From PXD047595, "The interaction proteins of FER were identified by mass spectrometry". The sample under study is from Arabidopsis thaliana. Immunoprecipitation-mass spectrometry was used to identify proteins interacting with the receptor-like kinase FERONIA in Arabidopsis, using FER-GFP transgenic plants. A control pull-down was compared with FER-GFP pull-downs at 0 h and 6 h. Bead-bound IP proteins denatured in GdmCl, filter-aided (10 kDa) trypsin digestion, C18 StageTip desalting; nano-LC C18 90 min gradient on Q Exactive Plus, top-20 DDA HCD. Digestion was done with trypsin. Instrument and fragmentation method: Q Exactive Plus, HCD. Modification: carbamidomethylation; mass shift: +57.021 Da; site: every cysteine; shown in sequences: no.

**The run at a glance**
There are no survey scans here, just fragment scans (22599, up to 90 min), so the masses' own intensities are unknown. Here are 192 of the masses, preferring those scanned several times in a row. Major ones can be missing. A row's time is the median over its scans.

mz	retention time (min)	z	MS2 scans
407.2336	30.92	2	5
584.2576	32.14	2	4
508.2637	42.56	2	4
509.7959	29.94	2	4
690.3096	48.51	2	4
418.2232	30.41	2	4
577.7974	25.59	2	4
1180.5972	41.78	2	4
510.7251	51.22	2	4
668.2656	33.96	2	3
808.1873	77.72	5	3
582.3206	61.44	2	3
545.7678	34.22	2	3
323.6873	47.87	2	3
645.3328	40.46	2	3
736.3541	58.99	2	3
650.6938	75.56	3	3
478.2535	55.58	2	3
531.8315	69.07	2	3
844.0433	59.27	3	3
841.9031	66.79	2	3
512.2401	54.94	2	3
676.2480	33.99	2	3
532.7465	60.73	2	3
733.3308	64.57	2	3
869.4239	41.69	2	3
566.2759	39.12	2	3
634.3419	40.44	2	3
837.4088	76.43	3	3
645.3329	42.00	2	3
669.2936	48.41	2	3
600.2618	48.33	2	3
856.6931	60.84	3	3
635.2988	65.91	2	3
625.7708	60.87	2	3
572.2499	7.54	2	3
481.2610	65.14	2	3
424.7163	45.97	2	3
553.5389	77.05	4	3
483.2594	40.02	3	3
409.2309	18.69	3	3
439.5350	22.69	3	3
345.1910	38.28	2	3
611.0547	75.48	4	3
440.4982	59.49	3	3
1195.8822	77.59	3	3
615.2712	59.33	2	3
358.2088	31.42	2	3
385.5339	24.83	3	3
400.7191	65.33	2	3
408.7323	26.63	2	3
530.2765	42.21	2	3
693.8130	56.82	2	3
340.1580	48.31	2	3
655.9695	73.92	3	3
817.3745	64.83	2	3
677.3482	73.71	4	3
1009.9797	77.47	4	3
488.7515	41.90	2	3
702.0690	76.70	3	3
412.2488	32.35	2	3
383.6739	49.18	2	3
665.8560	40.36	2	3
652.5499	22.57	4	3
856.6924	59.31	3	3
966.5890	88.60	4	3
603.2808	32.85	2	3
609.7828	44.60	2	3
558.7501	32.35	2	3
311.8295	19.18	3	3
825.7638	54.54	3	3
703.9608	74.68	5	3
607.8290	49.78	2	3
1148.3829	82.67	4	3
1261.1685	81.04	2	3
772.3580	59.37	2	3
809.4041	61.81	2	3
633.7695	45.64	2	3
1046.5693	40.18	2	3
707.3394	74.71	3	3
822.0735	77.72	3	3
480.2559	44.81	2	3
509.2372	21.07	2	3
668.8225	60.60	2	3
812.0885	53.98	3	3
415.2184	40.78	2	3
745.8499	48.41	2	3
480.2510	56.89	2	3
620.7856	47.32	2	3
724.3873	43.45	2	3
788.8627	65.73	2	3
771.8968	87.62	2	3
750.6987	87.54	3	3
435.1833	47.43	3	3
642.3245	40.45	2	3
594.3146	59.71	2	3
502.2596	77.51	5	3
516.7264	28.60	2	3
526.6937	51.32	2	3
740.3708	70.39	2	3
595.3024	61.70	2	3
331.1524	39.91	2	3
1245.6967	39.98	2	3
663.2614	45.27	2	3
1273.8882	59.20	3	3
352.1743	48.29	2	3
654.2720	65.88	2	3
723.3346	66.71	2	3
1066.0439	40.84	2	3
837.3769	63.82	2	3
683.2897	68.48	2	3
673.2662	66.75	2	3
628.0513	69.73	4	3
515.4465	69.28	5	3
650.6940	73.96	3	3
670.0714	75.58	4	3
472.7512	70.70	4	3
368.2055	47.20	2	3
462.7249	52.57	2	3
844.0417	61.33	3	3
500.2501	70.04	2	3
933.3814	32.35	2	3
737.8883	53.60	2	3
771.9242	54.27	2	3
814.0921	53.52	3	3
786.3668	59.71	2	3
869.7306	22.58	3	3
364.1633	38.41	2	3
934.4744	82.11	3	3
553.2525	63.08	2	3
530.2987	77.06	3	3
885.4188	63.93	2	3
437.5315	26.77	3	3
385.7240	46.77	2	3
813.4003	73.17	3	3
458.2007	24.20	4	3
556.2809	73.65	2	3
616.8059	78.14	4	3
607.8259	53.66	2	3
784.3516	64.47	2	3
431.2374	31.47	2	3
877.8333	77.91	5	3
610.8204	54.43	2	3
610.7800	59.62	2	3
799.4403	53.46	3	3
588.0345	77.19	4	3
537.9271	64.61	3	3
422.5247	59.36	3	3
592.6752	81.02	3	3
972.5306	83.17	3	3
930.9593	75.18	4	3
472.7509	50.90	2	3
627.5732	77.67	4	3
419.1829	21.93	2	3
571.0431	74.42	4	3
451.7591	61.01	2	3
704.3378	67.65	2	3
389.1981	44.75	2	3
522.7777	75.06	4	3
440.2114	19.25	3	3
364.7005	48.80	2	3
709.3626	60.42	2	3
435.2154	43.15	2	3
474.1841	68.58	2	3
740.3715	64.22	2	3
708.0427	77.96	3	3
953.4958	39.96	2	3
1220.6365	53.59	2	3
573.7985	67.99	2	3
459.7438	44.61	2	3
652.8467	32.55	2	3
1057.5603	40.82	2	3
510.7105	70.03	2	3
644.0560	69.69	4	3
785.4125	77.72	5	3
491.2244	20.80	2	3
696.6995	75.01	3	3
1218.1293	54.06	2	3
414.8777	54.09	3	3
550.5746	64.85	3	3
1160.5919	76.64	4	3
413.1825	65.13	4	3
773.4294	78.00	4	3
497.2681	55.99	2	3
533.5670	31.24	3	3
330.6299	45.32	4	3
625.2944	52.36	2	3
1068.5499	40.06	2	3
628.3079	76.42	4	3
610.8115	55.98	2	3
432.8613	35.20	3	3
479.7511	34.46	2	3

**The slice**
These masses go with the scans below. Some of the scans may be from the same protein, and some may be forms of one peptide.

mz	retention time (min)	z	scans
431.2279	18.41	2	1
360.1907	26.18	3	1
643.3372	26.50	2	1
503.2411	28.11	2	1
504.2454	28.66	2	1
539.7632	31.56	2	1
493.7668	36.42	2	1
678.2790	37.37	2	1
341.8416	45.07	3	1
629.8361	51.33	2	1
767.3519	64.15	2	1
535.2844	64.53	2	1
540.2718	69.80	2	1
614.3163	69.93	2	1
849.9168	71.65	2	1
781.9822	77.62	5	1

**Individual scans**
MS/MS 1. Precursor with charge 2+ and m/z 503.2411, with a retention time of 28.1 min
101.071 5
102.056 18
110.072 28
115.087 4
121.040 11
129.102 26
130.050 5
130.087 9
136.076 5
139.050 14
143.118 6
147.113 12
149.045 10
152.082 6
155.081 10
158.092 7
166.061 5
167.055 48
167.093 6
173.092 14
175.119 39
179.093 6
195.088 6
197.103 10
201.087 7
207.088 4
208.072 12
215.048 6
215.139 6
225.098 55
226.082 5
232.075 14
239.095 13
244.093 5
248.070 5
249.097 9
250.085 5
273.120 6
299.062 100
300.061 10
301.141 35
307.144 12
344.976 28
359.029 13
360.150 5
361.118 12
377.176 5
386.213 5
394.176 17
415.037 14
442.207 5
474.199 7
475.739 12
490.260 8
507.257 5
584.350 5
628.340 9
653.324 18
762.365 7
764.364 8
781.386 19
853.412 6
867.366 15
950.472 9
Peak assignments: [(175.119, "y1 +R"), (377.176, "y3 +SD"), (490.260, "y4 +I"), (653.324, "y5 +Y"), (781.386, "y6 +Q"), (225.098, "b2 +SH"), (158.092, "y1-NH3"), (273.120, "y2-NH3"), (360.150, "y3-NH3"), (764.364, "y6-NH3"), (207.088, "b2-H2O"), (197.103, "a2"), (101.071, "Imm-Q"), (110.072, "Imm-H"), (136.076, "Imm-Y")]
Candidates, best first:
  SHQYISDR (prob. 99%)
From: Chaperone protein ClpC2, chloroplastic (CLPC2, Q9SXJ7)

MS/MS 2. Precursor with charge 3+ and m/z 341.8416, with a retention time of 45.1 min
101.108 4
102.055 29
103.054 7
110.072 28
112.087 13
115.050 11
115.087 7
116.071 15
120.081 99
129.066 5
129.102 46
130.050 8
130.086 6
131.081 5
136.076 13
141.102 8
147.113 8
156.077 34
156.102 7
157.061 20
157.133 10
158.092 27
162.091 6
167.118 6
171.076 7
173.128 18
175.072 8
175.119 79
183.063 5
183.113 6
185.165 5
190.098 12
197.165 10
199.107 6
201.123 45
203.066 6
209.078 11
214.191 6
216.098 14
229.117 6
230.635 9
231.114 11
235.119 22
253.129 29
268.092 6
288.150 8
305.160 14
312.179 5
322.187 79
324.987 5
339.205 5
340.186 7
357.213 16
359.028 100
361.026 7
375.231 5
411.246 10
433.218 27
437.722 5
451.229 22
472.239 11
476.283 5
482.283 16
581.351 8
Peak assignments: [(175.119, "y1 +R"), (322.187, "y2 +F"), (451.229, "y3 +E"), (357.213, "b3 +KLD"), (472.239, "b4 +D"), (158.092, "y1-NH3"), (305.160, "y2-NH3"), (433.218, "y3-H2O"), (339.205, "b3-H2O"), (340.186, "b3-NH3"), (101.108, "a1"), (214.191, "a2"), (102.055, "Imm-E"), (112.087, "Imm-R-NH3"), (120.081, "Imm-F")]
Candidates, best first:
  KLDDTEFR (prob. 99%)
From: Serine/arginine-rich splicing factor SR34A (SR34A, A2RVS6) (or a close relative)

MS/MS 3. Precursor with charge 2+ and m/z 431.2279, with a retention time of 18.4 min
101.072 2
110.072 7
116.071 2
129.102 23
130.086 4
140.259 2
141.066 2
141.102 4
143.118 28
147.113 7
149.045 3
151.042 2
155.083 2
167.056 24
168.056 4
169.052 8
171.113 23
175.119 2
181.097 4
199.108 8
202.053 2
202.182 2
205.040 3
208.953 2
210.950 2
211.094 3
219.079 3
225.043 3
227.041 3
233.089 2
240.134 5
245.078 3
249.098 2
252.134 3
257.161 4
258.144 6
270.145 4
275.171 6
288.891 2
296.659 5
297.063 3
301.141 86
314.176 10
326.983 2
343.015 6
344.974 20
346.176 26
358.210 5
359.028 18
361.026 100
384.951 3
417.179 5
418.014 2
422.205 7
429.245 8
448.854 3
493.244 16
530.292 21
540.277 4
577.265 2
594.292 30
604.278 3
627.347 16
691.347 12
Peak assignments: [(147.113, "y1 +K"), (275.171, "y2 +Q"), (422.205, "y3 +M(ox)"), (493.244, "y4 +A"), (594.292, "y5 +T"), (691.347, "y6 +P"), (346.176, "y6^2"), (171.113, "b2 +VA"), (129.102, "y1-H2O"), (130.086, "y1-NH3"), (257.161, "y2-H2O"), (258.144, "y2-NH3"), (358.210, "y3-CH4SO"), (429.245, "y4-CH4SO"), (530.292, "y5-CH4SO"), (577.265, "y5-NH3"), (627.347, "y6-CH4SO"), (314.176, "y6-CH4SO^2"), (143.118, "a2"), (252.134, "int APT-H2O"), (270.145, "int APT"), (417.179, "int PTAM(ox)"), (101.072, "Imm-Q")]
Candidates, best first:
  VAPTAM(ox)QK (prob. 99%)
From: Glycolate oxidase 1 (GLO1, Q9LRR9)

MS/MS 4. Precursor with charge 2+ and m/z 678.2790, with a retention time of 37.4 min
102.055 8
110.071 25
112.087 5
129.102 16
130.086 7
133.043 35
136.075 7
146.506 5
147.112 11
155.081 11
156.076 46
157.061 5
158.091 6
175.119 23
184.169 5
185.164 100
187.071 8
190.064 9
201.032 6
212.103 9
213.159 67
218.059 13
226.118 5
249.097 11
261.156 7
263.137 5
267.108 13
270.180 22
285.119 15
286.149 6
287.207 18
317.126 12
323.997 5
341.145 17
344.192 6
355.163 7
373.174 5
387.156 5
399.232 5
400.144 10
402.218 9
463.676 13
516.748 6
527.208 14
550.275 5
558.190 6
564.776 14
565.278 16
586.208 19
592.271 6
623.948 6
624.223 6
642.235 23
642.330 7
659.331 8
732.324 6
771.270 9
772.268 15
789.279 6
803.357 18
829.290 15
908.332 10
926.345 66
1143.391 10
Peak assignments: [(156.076, "y1 +H"), (285.119, "y2 +E"), (400.144, "y3 +D"), (586.208, "y5 +GE"), (772.268, "y7 +GE"), (829.290, "y8 +G"), (926.345, "y9 +P"), (463.676, "y9^2"), (1143.391, "y11 +GC"), (213.159, "b2 +IV"), (270.180, "b3 +G"), (267.108, "y2-H2O"), (908.332, "y9-H2O"), (185.164, "a2"), (155.081, "int PG"), (187.071, "int GE"), (190.064, "int GC-CO"), (212.103, "int PGG"), (218.059, "int GC"), (317.126, "int VGC"), (341.145, "int PGGE"), (527.208, "int PGGEGE"), (102.055, "Imm-E"), (110.071, "Imm-H"), (133.043, "Imm-C(cam)")]
Candidates, best first:
  IVGCPGGEGEDEH (prob. 99%)
From: Cytochrome c oxidase subunit 5b-2, mitochondrial (COX5B-2, Q9SSB8) (or a close relative)

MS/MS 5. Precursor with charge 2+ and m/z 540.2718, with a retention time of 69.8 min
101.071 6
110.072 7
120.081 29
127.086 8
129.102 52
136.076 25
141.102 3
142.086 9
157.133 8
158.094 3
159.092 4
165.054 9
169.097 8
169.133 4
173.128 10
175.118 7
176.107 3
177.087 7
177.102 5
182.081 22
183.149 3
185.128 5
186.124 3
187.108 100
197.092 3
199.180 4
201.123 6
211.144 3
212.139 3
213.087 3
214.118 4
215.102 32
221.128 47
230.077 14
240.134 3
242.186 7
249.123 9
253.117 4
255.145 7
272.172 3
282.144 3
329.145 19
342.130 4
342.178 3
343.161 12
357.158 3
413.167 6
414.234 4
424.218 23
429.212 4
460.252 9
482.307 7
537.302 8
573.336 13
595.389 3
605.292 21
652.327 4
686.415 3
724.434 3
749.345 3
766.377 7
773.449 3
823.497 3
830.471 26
Peak assignments: [(182.081, "y1 +Y"), (424.218, "y4 +KGG"), (537.302, "y5 +L"), (652.327, "y6 +D"), (766.377, "y7 +N"), (215.102, "b2 +DV"), (749.345, "y7-NH3"), (197.092, "b2-H2O"), (187.108, "a2"), (329.145, "int VND"), (343.161, "int NDL"), (414.234, "int DLKG"), (136.076, "Imm-Y")]
Candidates, best first:
  DVVNDLKGGY (prob. 99%)
From: Large ribosomal subunit protein eL21x/eL21w (RPL21E, Q9FDZ9) (or a close relative)

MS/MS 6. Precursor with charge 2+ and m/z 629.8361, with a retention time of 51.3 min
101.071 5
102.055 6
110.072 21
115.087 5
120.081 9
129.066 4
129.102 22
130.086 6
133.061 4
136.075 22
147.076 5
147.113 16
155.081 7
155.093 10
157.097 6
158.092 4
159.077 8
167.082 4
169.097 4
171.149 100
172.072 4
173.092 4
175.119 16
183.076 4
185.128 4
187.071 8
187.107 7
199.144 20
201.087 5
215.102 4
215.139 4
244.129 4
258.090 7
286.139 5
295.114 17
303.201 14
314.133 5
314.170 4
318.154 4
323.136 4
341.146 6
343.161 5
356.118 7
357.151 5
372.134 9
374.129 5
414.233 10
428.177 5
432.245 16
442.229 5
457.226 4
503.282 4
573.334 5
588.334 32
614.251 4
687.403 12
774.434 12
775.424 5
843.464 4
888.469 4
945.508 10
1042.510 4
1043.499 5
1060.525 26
Peak assignments: [(147.113, "y1 +K"), (303.201, "y3 +GV"), (432.245, "y4 +E"), (588.334, "y6 +GV"), (687.403, "y7 +V"), (774.434, "y8 +S"), (888.469, "y9 +N"), (1060.525, "y11 +DG"), (199.144, "b2 +VV"), (314.170, "b3 +D"), (129.102, "y1-H2O"), (130.086, "y1-NH3"), (414.233, "y4-H2O"), (1042.510, "y11-H2O"), (1043.499, "y11-NH3"), (171.149, "a2"), (157.097, "int VG"), (159.077, "int EG-CO"), (169.097, "int SV-H2O"), (172.072, "int GN"), (187.071, "int EG"), (187.107, "int SV"), (215.102, "int VD"), (244.129, "int SVG"), (286.139, "int GVE"), (343.161, "int GVEG"), (374.129, "int DGNS"), (102.055, "Imm-E")]
Candidates, best first:
  VVDGNSVGVEGVK (prob. 99%)
From: hypothetical protein (AT9943_LOCUS14298, A0A7G2EWY5)

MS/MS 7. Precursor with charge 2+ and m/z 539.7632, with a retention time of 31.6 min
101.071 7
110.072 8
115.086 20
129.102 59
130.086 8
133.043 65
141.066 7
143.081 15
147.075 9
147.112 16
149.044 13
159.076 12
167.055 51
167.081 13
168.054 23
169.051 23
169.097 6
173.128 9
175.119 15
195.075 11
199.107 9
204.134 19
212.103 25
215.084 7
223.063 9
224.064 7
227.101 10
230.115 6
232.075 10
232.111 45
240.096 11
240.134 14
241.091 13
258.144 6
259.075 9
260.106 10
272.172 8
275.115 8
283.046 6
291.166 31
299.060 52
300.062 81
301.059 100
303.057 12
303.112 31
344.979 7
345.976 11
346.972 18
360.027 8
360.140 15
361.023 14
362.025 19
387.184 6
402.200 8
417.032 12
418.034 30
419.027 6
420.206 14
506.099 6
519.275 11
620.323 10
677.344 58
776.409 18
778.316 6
Peak assignments: [(147.112, "y1 +K"), (204.134, "y2 +G"), (291.166, "y3 +S"), (420.206, "y4 +E"), (519.275, "y5 +V"), (620.323, "y6 +T"), (677.344, "y7 +G"), (776.409, "y8 +V"), (143.081, "b2 +AA"), (303.112, "b3 +C"), (129.102, "y1-H2O"), (130.086, "y1-NH3"), (402.200, "y4-H2O"), (115.086, "a2"), (275.115, "a3"), (240.134, "int VGT-H2O"), (258.144, "int VGT"), (387.184, "int GTVE"), (133.043, "Imm-C(cam)")]
Candidates, best first:
  AACVGTVESGK (prob. 99%)
From: Cytosolic isocitrate dehydrogenase [NADP] (CICDH, Q9SRZ6)

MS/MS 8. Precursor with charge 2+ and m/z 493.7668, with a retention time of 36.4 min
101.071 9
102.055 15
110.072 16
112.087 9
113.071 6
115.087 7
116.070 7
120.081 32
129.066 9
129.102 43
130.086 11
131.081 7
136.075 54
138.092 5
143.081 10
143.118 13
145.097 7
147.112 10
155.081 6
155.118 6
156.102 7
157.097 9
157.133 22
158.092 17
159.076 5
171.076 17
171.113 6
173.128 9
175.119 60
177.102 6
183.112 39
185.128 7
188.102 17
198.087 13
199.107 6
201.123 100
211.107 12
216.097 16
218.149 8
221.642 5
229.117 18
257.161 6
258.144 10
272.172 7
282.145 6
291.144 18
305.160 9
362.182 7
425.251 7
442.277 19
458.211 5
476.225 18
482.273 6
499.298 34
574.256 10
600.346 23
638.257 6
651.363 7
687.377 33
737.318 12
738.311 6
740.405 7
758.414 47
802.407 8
Peak assignments: [(175.119, "y1 +R"), (442.277, "y4 +PGI"), (499.298, "y5 +G"), (600.346, "y6 +T"), (687.377, "y7 +S"), (758.414, "y8 +A"), (229.117, "b2 +EV"), (158.092, "y1-NH3"), (425.251, "y4-NH3"), (482.273, "y5-NH3"), (740.405, "y8-H2O"), (211.107, "b2-H2O"), (282.145, "b3-H2O"), (102.055, "a1"), (201.123, "a2"), (131.081, "int AS-CO"), (143.118, "int VA-CO"), (155.081, "int GP"), (159.076, "int AS"), (171.113, "int VA"), (258.144, "int VAS"), (112.087, "Imm-R-NH3")]
Candidates, best first:
  EVASTGPGIR (prob. 99%)
From: Glycolate oxidase 1 (GLO1, Q9LRR9) (or a close relative)

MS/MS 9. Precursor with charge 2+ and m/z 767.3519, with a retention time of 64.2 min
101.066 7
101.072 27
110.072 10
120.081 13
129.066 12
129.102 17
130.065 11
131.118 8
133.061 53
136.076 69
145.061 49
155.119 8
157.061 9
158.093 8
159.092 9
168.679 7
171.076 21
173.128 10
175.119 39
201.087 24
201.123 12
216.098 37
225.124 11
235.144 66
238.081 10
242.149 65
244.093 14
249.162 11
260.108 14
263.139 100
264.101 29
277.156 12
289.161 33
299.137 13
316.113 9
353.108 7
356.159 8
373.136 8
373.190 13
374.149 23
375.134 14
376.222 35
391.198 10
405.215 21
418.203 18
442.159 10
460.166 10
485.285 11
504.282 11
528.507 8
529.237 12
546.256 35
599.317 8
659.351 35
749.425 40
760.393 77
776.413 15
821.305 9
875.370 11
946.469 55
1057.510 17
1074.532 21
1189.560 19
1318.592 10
Peak assignments: [(175.119, "y1 +R"), (289.161, "y2 +N"), (418.203, "y3 +E"), (546.256, "y4 +Q"), (659.351, "y5 +L"), (760.393, "y6 +T"), (946.469, "y7 +W"), (1074.532, "y8 +Q"), (1189.560, "y9 +D"), (1318.592, "y10 +E"), (145.061, "b2 +SG"), (216.098, "b3 +A"), (460.166, "b5 +ED"), (158.093, "y1-NH3"), (529.237, "y4-NH3"), (1057.510, "y8-NH3"), (442.159, "b5-H2O"), (316.113, "int AED"), (373.136, "int EDQ"), (101.072, "Imm-Q"), (159.092, "Imm-W")]
Candidates, best first:
  SGAEDQWTLQENR (prob. 99%)
From: Glycolate oxidase 1 (GLO1, Q9LRR9) (or a close relative)

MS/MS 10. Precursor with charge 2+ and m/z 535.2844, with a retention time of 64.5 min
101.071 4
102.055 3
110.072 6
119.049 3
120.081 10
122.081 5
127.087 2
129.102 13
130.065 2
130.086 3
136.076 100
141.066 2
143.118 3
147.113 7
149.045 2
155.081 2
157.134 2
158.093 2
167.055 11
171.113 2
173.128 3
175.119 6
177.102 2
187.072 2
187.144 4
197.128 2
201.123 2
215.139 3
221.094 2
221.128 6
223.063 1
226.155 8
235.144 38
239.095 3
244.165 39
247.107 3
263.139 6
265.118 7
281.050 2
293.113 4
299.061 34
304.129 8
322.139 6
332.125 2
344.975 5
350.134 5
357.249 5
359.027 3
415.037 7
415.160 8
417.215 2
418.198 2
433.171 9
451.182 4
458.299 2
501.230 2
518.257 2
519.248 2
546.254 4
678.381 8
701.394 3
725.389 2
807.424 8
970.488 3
Peak assignments: [(147.113, "y1 +K"), (244.165, "y2 +P"), (357.249, "y3 +L"), (458.299, "y4 +T"), (678.381, "y6 +GY"), (807.424, "y7 +E"), (970.488, "y8 +Y"), (263.139, "b2 +VY"), (129.102, "y1-H2O"), (130.086, "y1-NH3"), (226.155, "y2-H2O"), (235.144, "a2"), (187.072, "int EG"), (187.144, "int TL-CO"), (197.128, "int TL-H2O"), (215.139, "int TL"), (247.107, "int YT-H2O"), (265.118, "int YT"), (293.113, "int YE"), (304.129, "int GYT-H2O"), (322.139, "int GYT"), (332.125, "int YEG-H2O"), (350.134, "int YEG"), (451.182, "int EGYT"), (102.055, "Imm-E"), (136.076, "Imm-Y")]
Candidates, best first:
  VYEGYTLPK (prob. 99%)
From: Small ribosomal subunit protein eS26y (RPS26A, P49206) (or a close relative)

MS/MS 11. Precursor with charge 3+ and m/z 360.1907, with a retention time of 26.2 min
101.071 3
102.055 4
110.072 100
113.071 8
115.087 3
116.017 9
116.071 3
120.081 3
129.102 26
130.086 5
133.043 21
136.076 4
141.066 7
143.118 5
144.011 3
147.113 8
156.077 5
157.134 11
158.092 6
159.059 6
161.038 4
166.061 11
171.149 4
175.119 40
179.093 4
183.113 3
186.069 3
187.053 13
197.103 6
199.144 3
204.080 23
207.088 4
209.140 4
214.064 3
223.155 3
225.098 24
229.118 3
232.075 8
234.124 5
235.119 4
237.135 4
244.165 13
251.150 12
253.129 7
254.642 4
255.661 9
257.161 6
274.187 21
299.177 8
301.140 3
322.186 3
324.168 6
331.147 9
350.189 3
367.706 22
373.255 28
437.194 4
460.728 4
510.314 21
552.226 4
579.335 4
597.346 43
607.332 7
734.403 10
Peak assignments: [(175.119, "y1 +R"), (274.187, "y2 +V"), (373.255, "y3 +V"), (510.314, "y4 +H"), (255.661, "y4^2"), (597.346, "y5 +S"), (299.177, "y5^2"), (734.403, "y6 +H"), (367.706, "y6^2"), (232.075, "b2 +CA"), (158.092, "y1-NH3"), (257.161, "y2-NH3"), (579.335, "y5-H2O"), (214.064, "b2-H2O"), (133.043, "a1"), (204.080, "a2"), (171.149, "int VV-CO"), (197.103, "int HS-CO"), (199.144, "int VV"), (207.088, "int HS-H2O"), (209.140, "int HV-CO"), (223.155, "int IH-CO"), (225.098, "int HS"), (237.135, "int HV"), (251.150, "int IH"), (322.186, "int AIH"), (324.168, "int SHV"), (110.072, "Imm-H")]
Candidates, best first:
  CAIHSHVVR (prob. 99%)
From: Small ribosomal subunit protein eS26y (RPS26A, P49206) (or a close relative)

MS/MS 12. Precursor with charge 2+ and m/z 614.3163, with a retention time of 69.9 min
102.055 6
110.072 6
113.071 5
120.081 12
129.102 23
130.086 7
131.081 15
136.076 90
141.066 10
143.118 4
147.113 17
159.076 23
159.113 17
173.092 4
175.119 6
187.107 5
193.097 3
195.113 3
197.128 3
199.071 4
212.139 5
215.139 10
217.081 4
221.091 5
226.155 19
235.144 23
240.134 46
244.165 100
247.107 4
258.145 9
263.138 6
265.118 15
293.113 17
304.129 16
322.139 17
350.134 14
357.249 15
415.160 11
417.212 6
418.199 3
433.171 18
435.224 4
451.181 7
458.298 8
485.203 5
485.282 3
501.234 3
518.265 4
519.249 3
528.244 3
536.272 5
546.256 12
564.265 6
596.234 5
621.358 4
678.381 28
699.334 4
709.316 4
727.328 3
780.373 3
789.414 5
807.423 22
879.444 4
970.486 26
Against scan 10, this peptide measures about 158.06 Da heavier. The peaks in common include scan 10's y1, y2, y3, y4, y6, y7 and y8.
Peak assignments: [(147.113, "y1 +K"), (244.165, "y2 +P"), (357.249, "y3 +L"), (458.298, "y4 +T"), (621.358, "y5 +Y"), (678.381, "y6 +G"), (807.423, "y7 +E"), (970.486, "y8 +Y"), (159.076, "b2 +AS"), (258.145, "b3 +V"), (129.102, "y1-H2O"), (130.086, "y1-NH3"), (226.155, "y2-H2O"), (789.414, "y7-H2O"), (141.066, "b2-H2O"), (240.134, "b3-H2O"), (131.081, "a2"), (159.113, "int SV-CO"), (187.107, "int SV"), (193.097, "int GY-CO"), (197.128, "int TL-H2O"), (215.139, "int TL"), (221.091, "int GY"), (235.144, "int VY-CO"), (247.107, "int YT-H2O"), (263.138, "int VY"), (265.118, "int YT"), (293.113, "int YE"), (304.129, "int GYT-H2O"), (322.139, "int GYT"), (350.134, "int YEG"), (435.224, "int GYTL"), (451.181, "int EGYT"), (102.055, "Imm-E"), (136.076, "Imm-Y")]
Candidates, best first:
  ASVYEGYTLPK (prob. 99%)
From: Small ribosomal subunit protein eS26y (RPS26A, P49206) (or a close relative)

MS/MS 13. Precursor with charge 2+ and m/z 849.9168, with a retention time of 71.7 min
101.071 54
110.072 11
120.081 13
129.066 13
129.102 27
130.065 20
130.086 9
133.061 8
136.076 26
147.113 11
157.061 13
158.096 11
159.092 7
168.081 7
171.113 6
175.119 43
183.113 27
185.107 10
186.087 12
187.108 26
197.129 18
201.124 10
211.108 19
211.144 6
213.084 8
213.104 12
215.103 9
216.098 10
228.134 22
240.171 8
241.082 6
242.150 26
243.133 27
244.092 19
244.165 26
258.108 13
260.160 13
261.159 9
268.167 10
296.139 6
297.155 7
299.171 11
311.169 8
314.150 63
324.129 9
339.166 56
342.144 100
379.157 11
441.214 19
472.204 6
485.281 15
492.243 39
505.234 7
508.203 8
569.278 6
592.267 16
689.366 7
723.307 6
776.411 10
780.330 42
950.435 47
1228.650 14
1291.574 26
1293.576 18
Peak assignments: [(147.113, "y1 +K"), (244.165, "y2 +P"), (215.103, "b2 +DV"), (472.204, "b4 +QE"), (129.102, "y1-H2O"), (130.086, "y1-NH3"), (187.108, "a2"), (101.071, "Imm-Q"), (136.076, "Imm-Y")]
Candidates, best first:
  DVQEASVYEGYTLPK (prob. 90%)
From: Small ribosomal subunit protein eS26y (RPS26A, P49206) (or a close relative)

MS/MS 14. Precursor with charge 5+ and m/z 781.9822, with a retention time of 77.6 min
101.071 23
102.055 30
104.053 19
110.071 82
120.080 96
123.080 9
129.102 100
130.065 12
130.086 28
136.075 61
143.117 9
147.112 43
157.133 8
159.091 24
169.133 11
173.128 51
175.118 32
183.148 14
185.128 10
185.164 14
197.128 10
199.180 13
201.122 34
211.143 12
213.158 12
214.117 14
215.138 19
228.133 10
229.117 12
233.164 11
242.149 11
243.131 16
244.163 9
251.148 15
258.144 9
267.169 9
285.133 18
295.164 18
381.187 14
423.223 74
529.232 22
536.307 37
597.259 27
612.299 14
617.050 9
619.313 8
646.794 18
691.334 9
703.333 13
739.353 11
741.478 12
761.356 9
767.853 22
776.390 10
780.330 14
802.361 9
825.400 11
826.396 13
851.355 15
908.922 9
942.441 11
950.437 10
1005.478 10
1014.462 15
Peak assignments: -
Candidates, best first: none found

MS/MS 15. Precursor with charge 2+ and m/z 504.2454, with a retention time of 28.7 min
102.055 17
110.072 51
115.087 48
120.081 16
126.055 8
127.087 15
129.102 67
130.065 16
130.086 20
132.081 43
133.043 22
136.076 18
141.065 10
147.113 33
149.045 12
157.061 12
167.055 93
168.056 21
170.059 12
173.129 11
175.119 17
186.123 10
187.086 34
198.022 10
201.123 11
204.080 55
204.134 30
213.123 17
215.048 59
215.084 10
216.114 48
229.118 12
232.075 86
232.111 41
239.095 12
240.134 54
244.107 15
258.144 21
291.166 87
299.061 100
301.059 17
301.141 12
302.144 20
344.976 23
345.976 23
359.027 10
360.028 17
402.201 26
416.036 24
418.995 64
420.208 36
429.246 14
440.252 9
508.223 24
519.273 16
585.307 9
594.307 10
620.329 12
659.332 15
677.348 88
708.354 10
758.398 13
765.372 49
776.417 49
Compared with scan 7, the neutral mass is about 71.04 Da lighter. Recurring here: scan 7's y1, y2, y3, y4, y5, y6, y7 and y8. Shifted by that mass: scan 7's b3 to 232.075 (b2 here).
Peak assignments: [(147.113, "y1 +K"), (204.134, "y2 +G"), (291.166, "y3 +S"), (420.208, "y4 +E"), (519.273, "y5 +V"), (620.329, "y6 +T"), (677.348, "y7 +G"), (776.417, "y8 +V"), (232.075, "b2 +AC"), (129.102, "y1-H2O"), (130.086, "y1-NH3"), (186.123, "y2-H2O"), (402.201, "y4-H2O"), (659.332, "y7-H2O"), (758.398, "y8-H2O"), (204.080, "a2"), (240.134, "int VGT-H2O"), (258.144, "int VGT"), (102.055, "Imm-E"), (133.043, "Imm-C(cam)")]
Candidates, best first:
  ACVGTVESGK (prob. 99%)
From: Cytosolic isocitrate dehydrogenase [NADP] (CICDH, Q9SRZ6)

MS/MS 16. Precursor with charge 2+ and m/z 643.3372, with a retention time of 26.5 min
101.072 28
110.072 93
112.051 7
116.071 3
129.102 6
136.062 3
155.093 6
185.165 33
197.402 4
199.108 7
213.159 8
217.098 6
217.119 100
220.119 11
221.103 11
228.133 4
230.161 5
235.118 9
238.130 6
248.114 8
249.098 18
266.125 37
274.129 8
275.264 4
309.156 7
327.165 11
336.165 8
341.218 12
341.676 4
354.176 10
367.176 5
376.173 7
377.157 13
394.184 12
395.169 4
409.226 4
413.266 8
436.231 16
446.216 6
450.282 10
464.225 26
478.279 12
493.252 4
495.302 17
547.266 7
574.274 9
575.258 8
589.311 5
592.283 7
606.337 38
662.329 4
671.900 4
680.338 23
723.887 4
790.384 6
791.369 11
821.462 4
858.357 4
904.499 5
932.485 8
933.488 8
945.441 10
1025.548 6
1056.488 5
Peak assignments: [(217.119, "y2 +PT"), (354.176, "y3 +H"), (680.338, "y6 +PTQ"), (945.441, "y8 +HQ"), (213.159, "b2 +LV"), (341.218, "b3 +Q"), (478.279, "b4 +H"), (606.337, "b5 +Q"), (932.485, "b8 +PTQ"), (199.108, "y2-H2O"), (336.165, "y3-H2O"), (464.225, "y4-H2O"), (662.329, "y6-H2O"), (790.384, "y7-H2O"), (791.369, "y7-NH3"), (1056.488, "y9-NH3"), (589.311, "b5-NH3"), (185.165, "a2"), (450.282, "a4"), (904.499, "a8"), (228.133, "int VQ"), (235.118, "int HP"), (238.130, "int QH-CO"), (266.125, "int QH"), (309.156, "int QPT-H2O"), (327.165, "int QPT"), (394.184, "int QHQ"), (493.252, "int VQHQ"), (101.072, "Imm-Q"), (110.072, "Imm-H"), (933.488, "b8 iso1")]
Candidates, best first:
  LVQHQPTQHPT (prob. 99%)
From: Small COPII coat GTPase SAR1A (SAR1A, O04834) (or a close relative)

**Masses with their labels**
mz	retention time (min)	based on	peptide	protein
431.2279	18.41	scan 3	VAPTAM(ox)QK	GLO1
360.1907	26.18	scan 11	CAIHSHVVR	RPS26A (or a close relative)
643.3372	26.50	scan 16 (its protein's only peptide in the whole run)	LVQHQPTQHPT	SAR1A (or a close relative) (rests on one peptide)
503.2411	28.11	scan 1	SHQYISDR	CLPC2
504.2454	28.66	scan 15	ACVGTVESGK	CICDH
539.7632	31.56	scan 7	AACVGTVESGK	CICDH
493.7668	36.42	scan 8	EVASTGPGIR	GLO1 (or a close relative)
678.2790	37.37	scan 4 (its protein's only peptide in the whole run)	IVGCPGGEGEDEH	COX5B-2 (or a close relative) (rests on one peptide)
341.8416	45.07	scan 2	KLDDTEFR	SR34A (or a close relative)
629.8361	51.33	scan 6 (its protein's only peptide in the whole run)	VVDGNSVGVEGVK	hypothetical protein (A0A7G2EWY5) (rests on one peptide)
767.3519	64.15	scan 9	SGAEDQWTLQENR	GLO1 (or a close relative)
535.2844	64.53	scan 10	VYEGYTLPK	RPS26A (or a close relative)
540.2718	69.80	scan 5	DVVNDLKGGY	RPL21E (or a close relative)
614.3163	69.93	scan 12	ASVYEGYTLPK	RPS26A (or a close relative)
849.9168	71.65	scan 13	DVQEASVYEGYTLPK	RPS26A (or a close relative)
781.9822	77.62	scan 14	not assigned	-

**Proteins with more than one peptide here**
- Scans 3, 8 and 9: 3 peptides of Glycolate oxidase 1 (GLO1, Q9LRR9). These scans cover residues 27-39, 75-82 and 115-124 of its 367 residues. 2 of the peptides could also come from a close relative.
- Scans 7 and 15: 2 peptides of Cytosolic isocitrate dehydrogenase [NADP] (CICDH, Q9SRZ6). These scans cover residues 361-371 of its 410 residues.
- Scans 10, 11, 12 and 13: 4 peptides of Small ribosomal subunit protein eS26y (RPS26A, P49206). These scans cover residues 52-66 and 77-85 of its 131 residues. Each could also come from a close relative.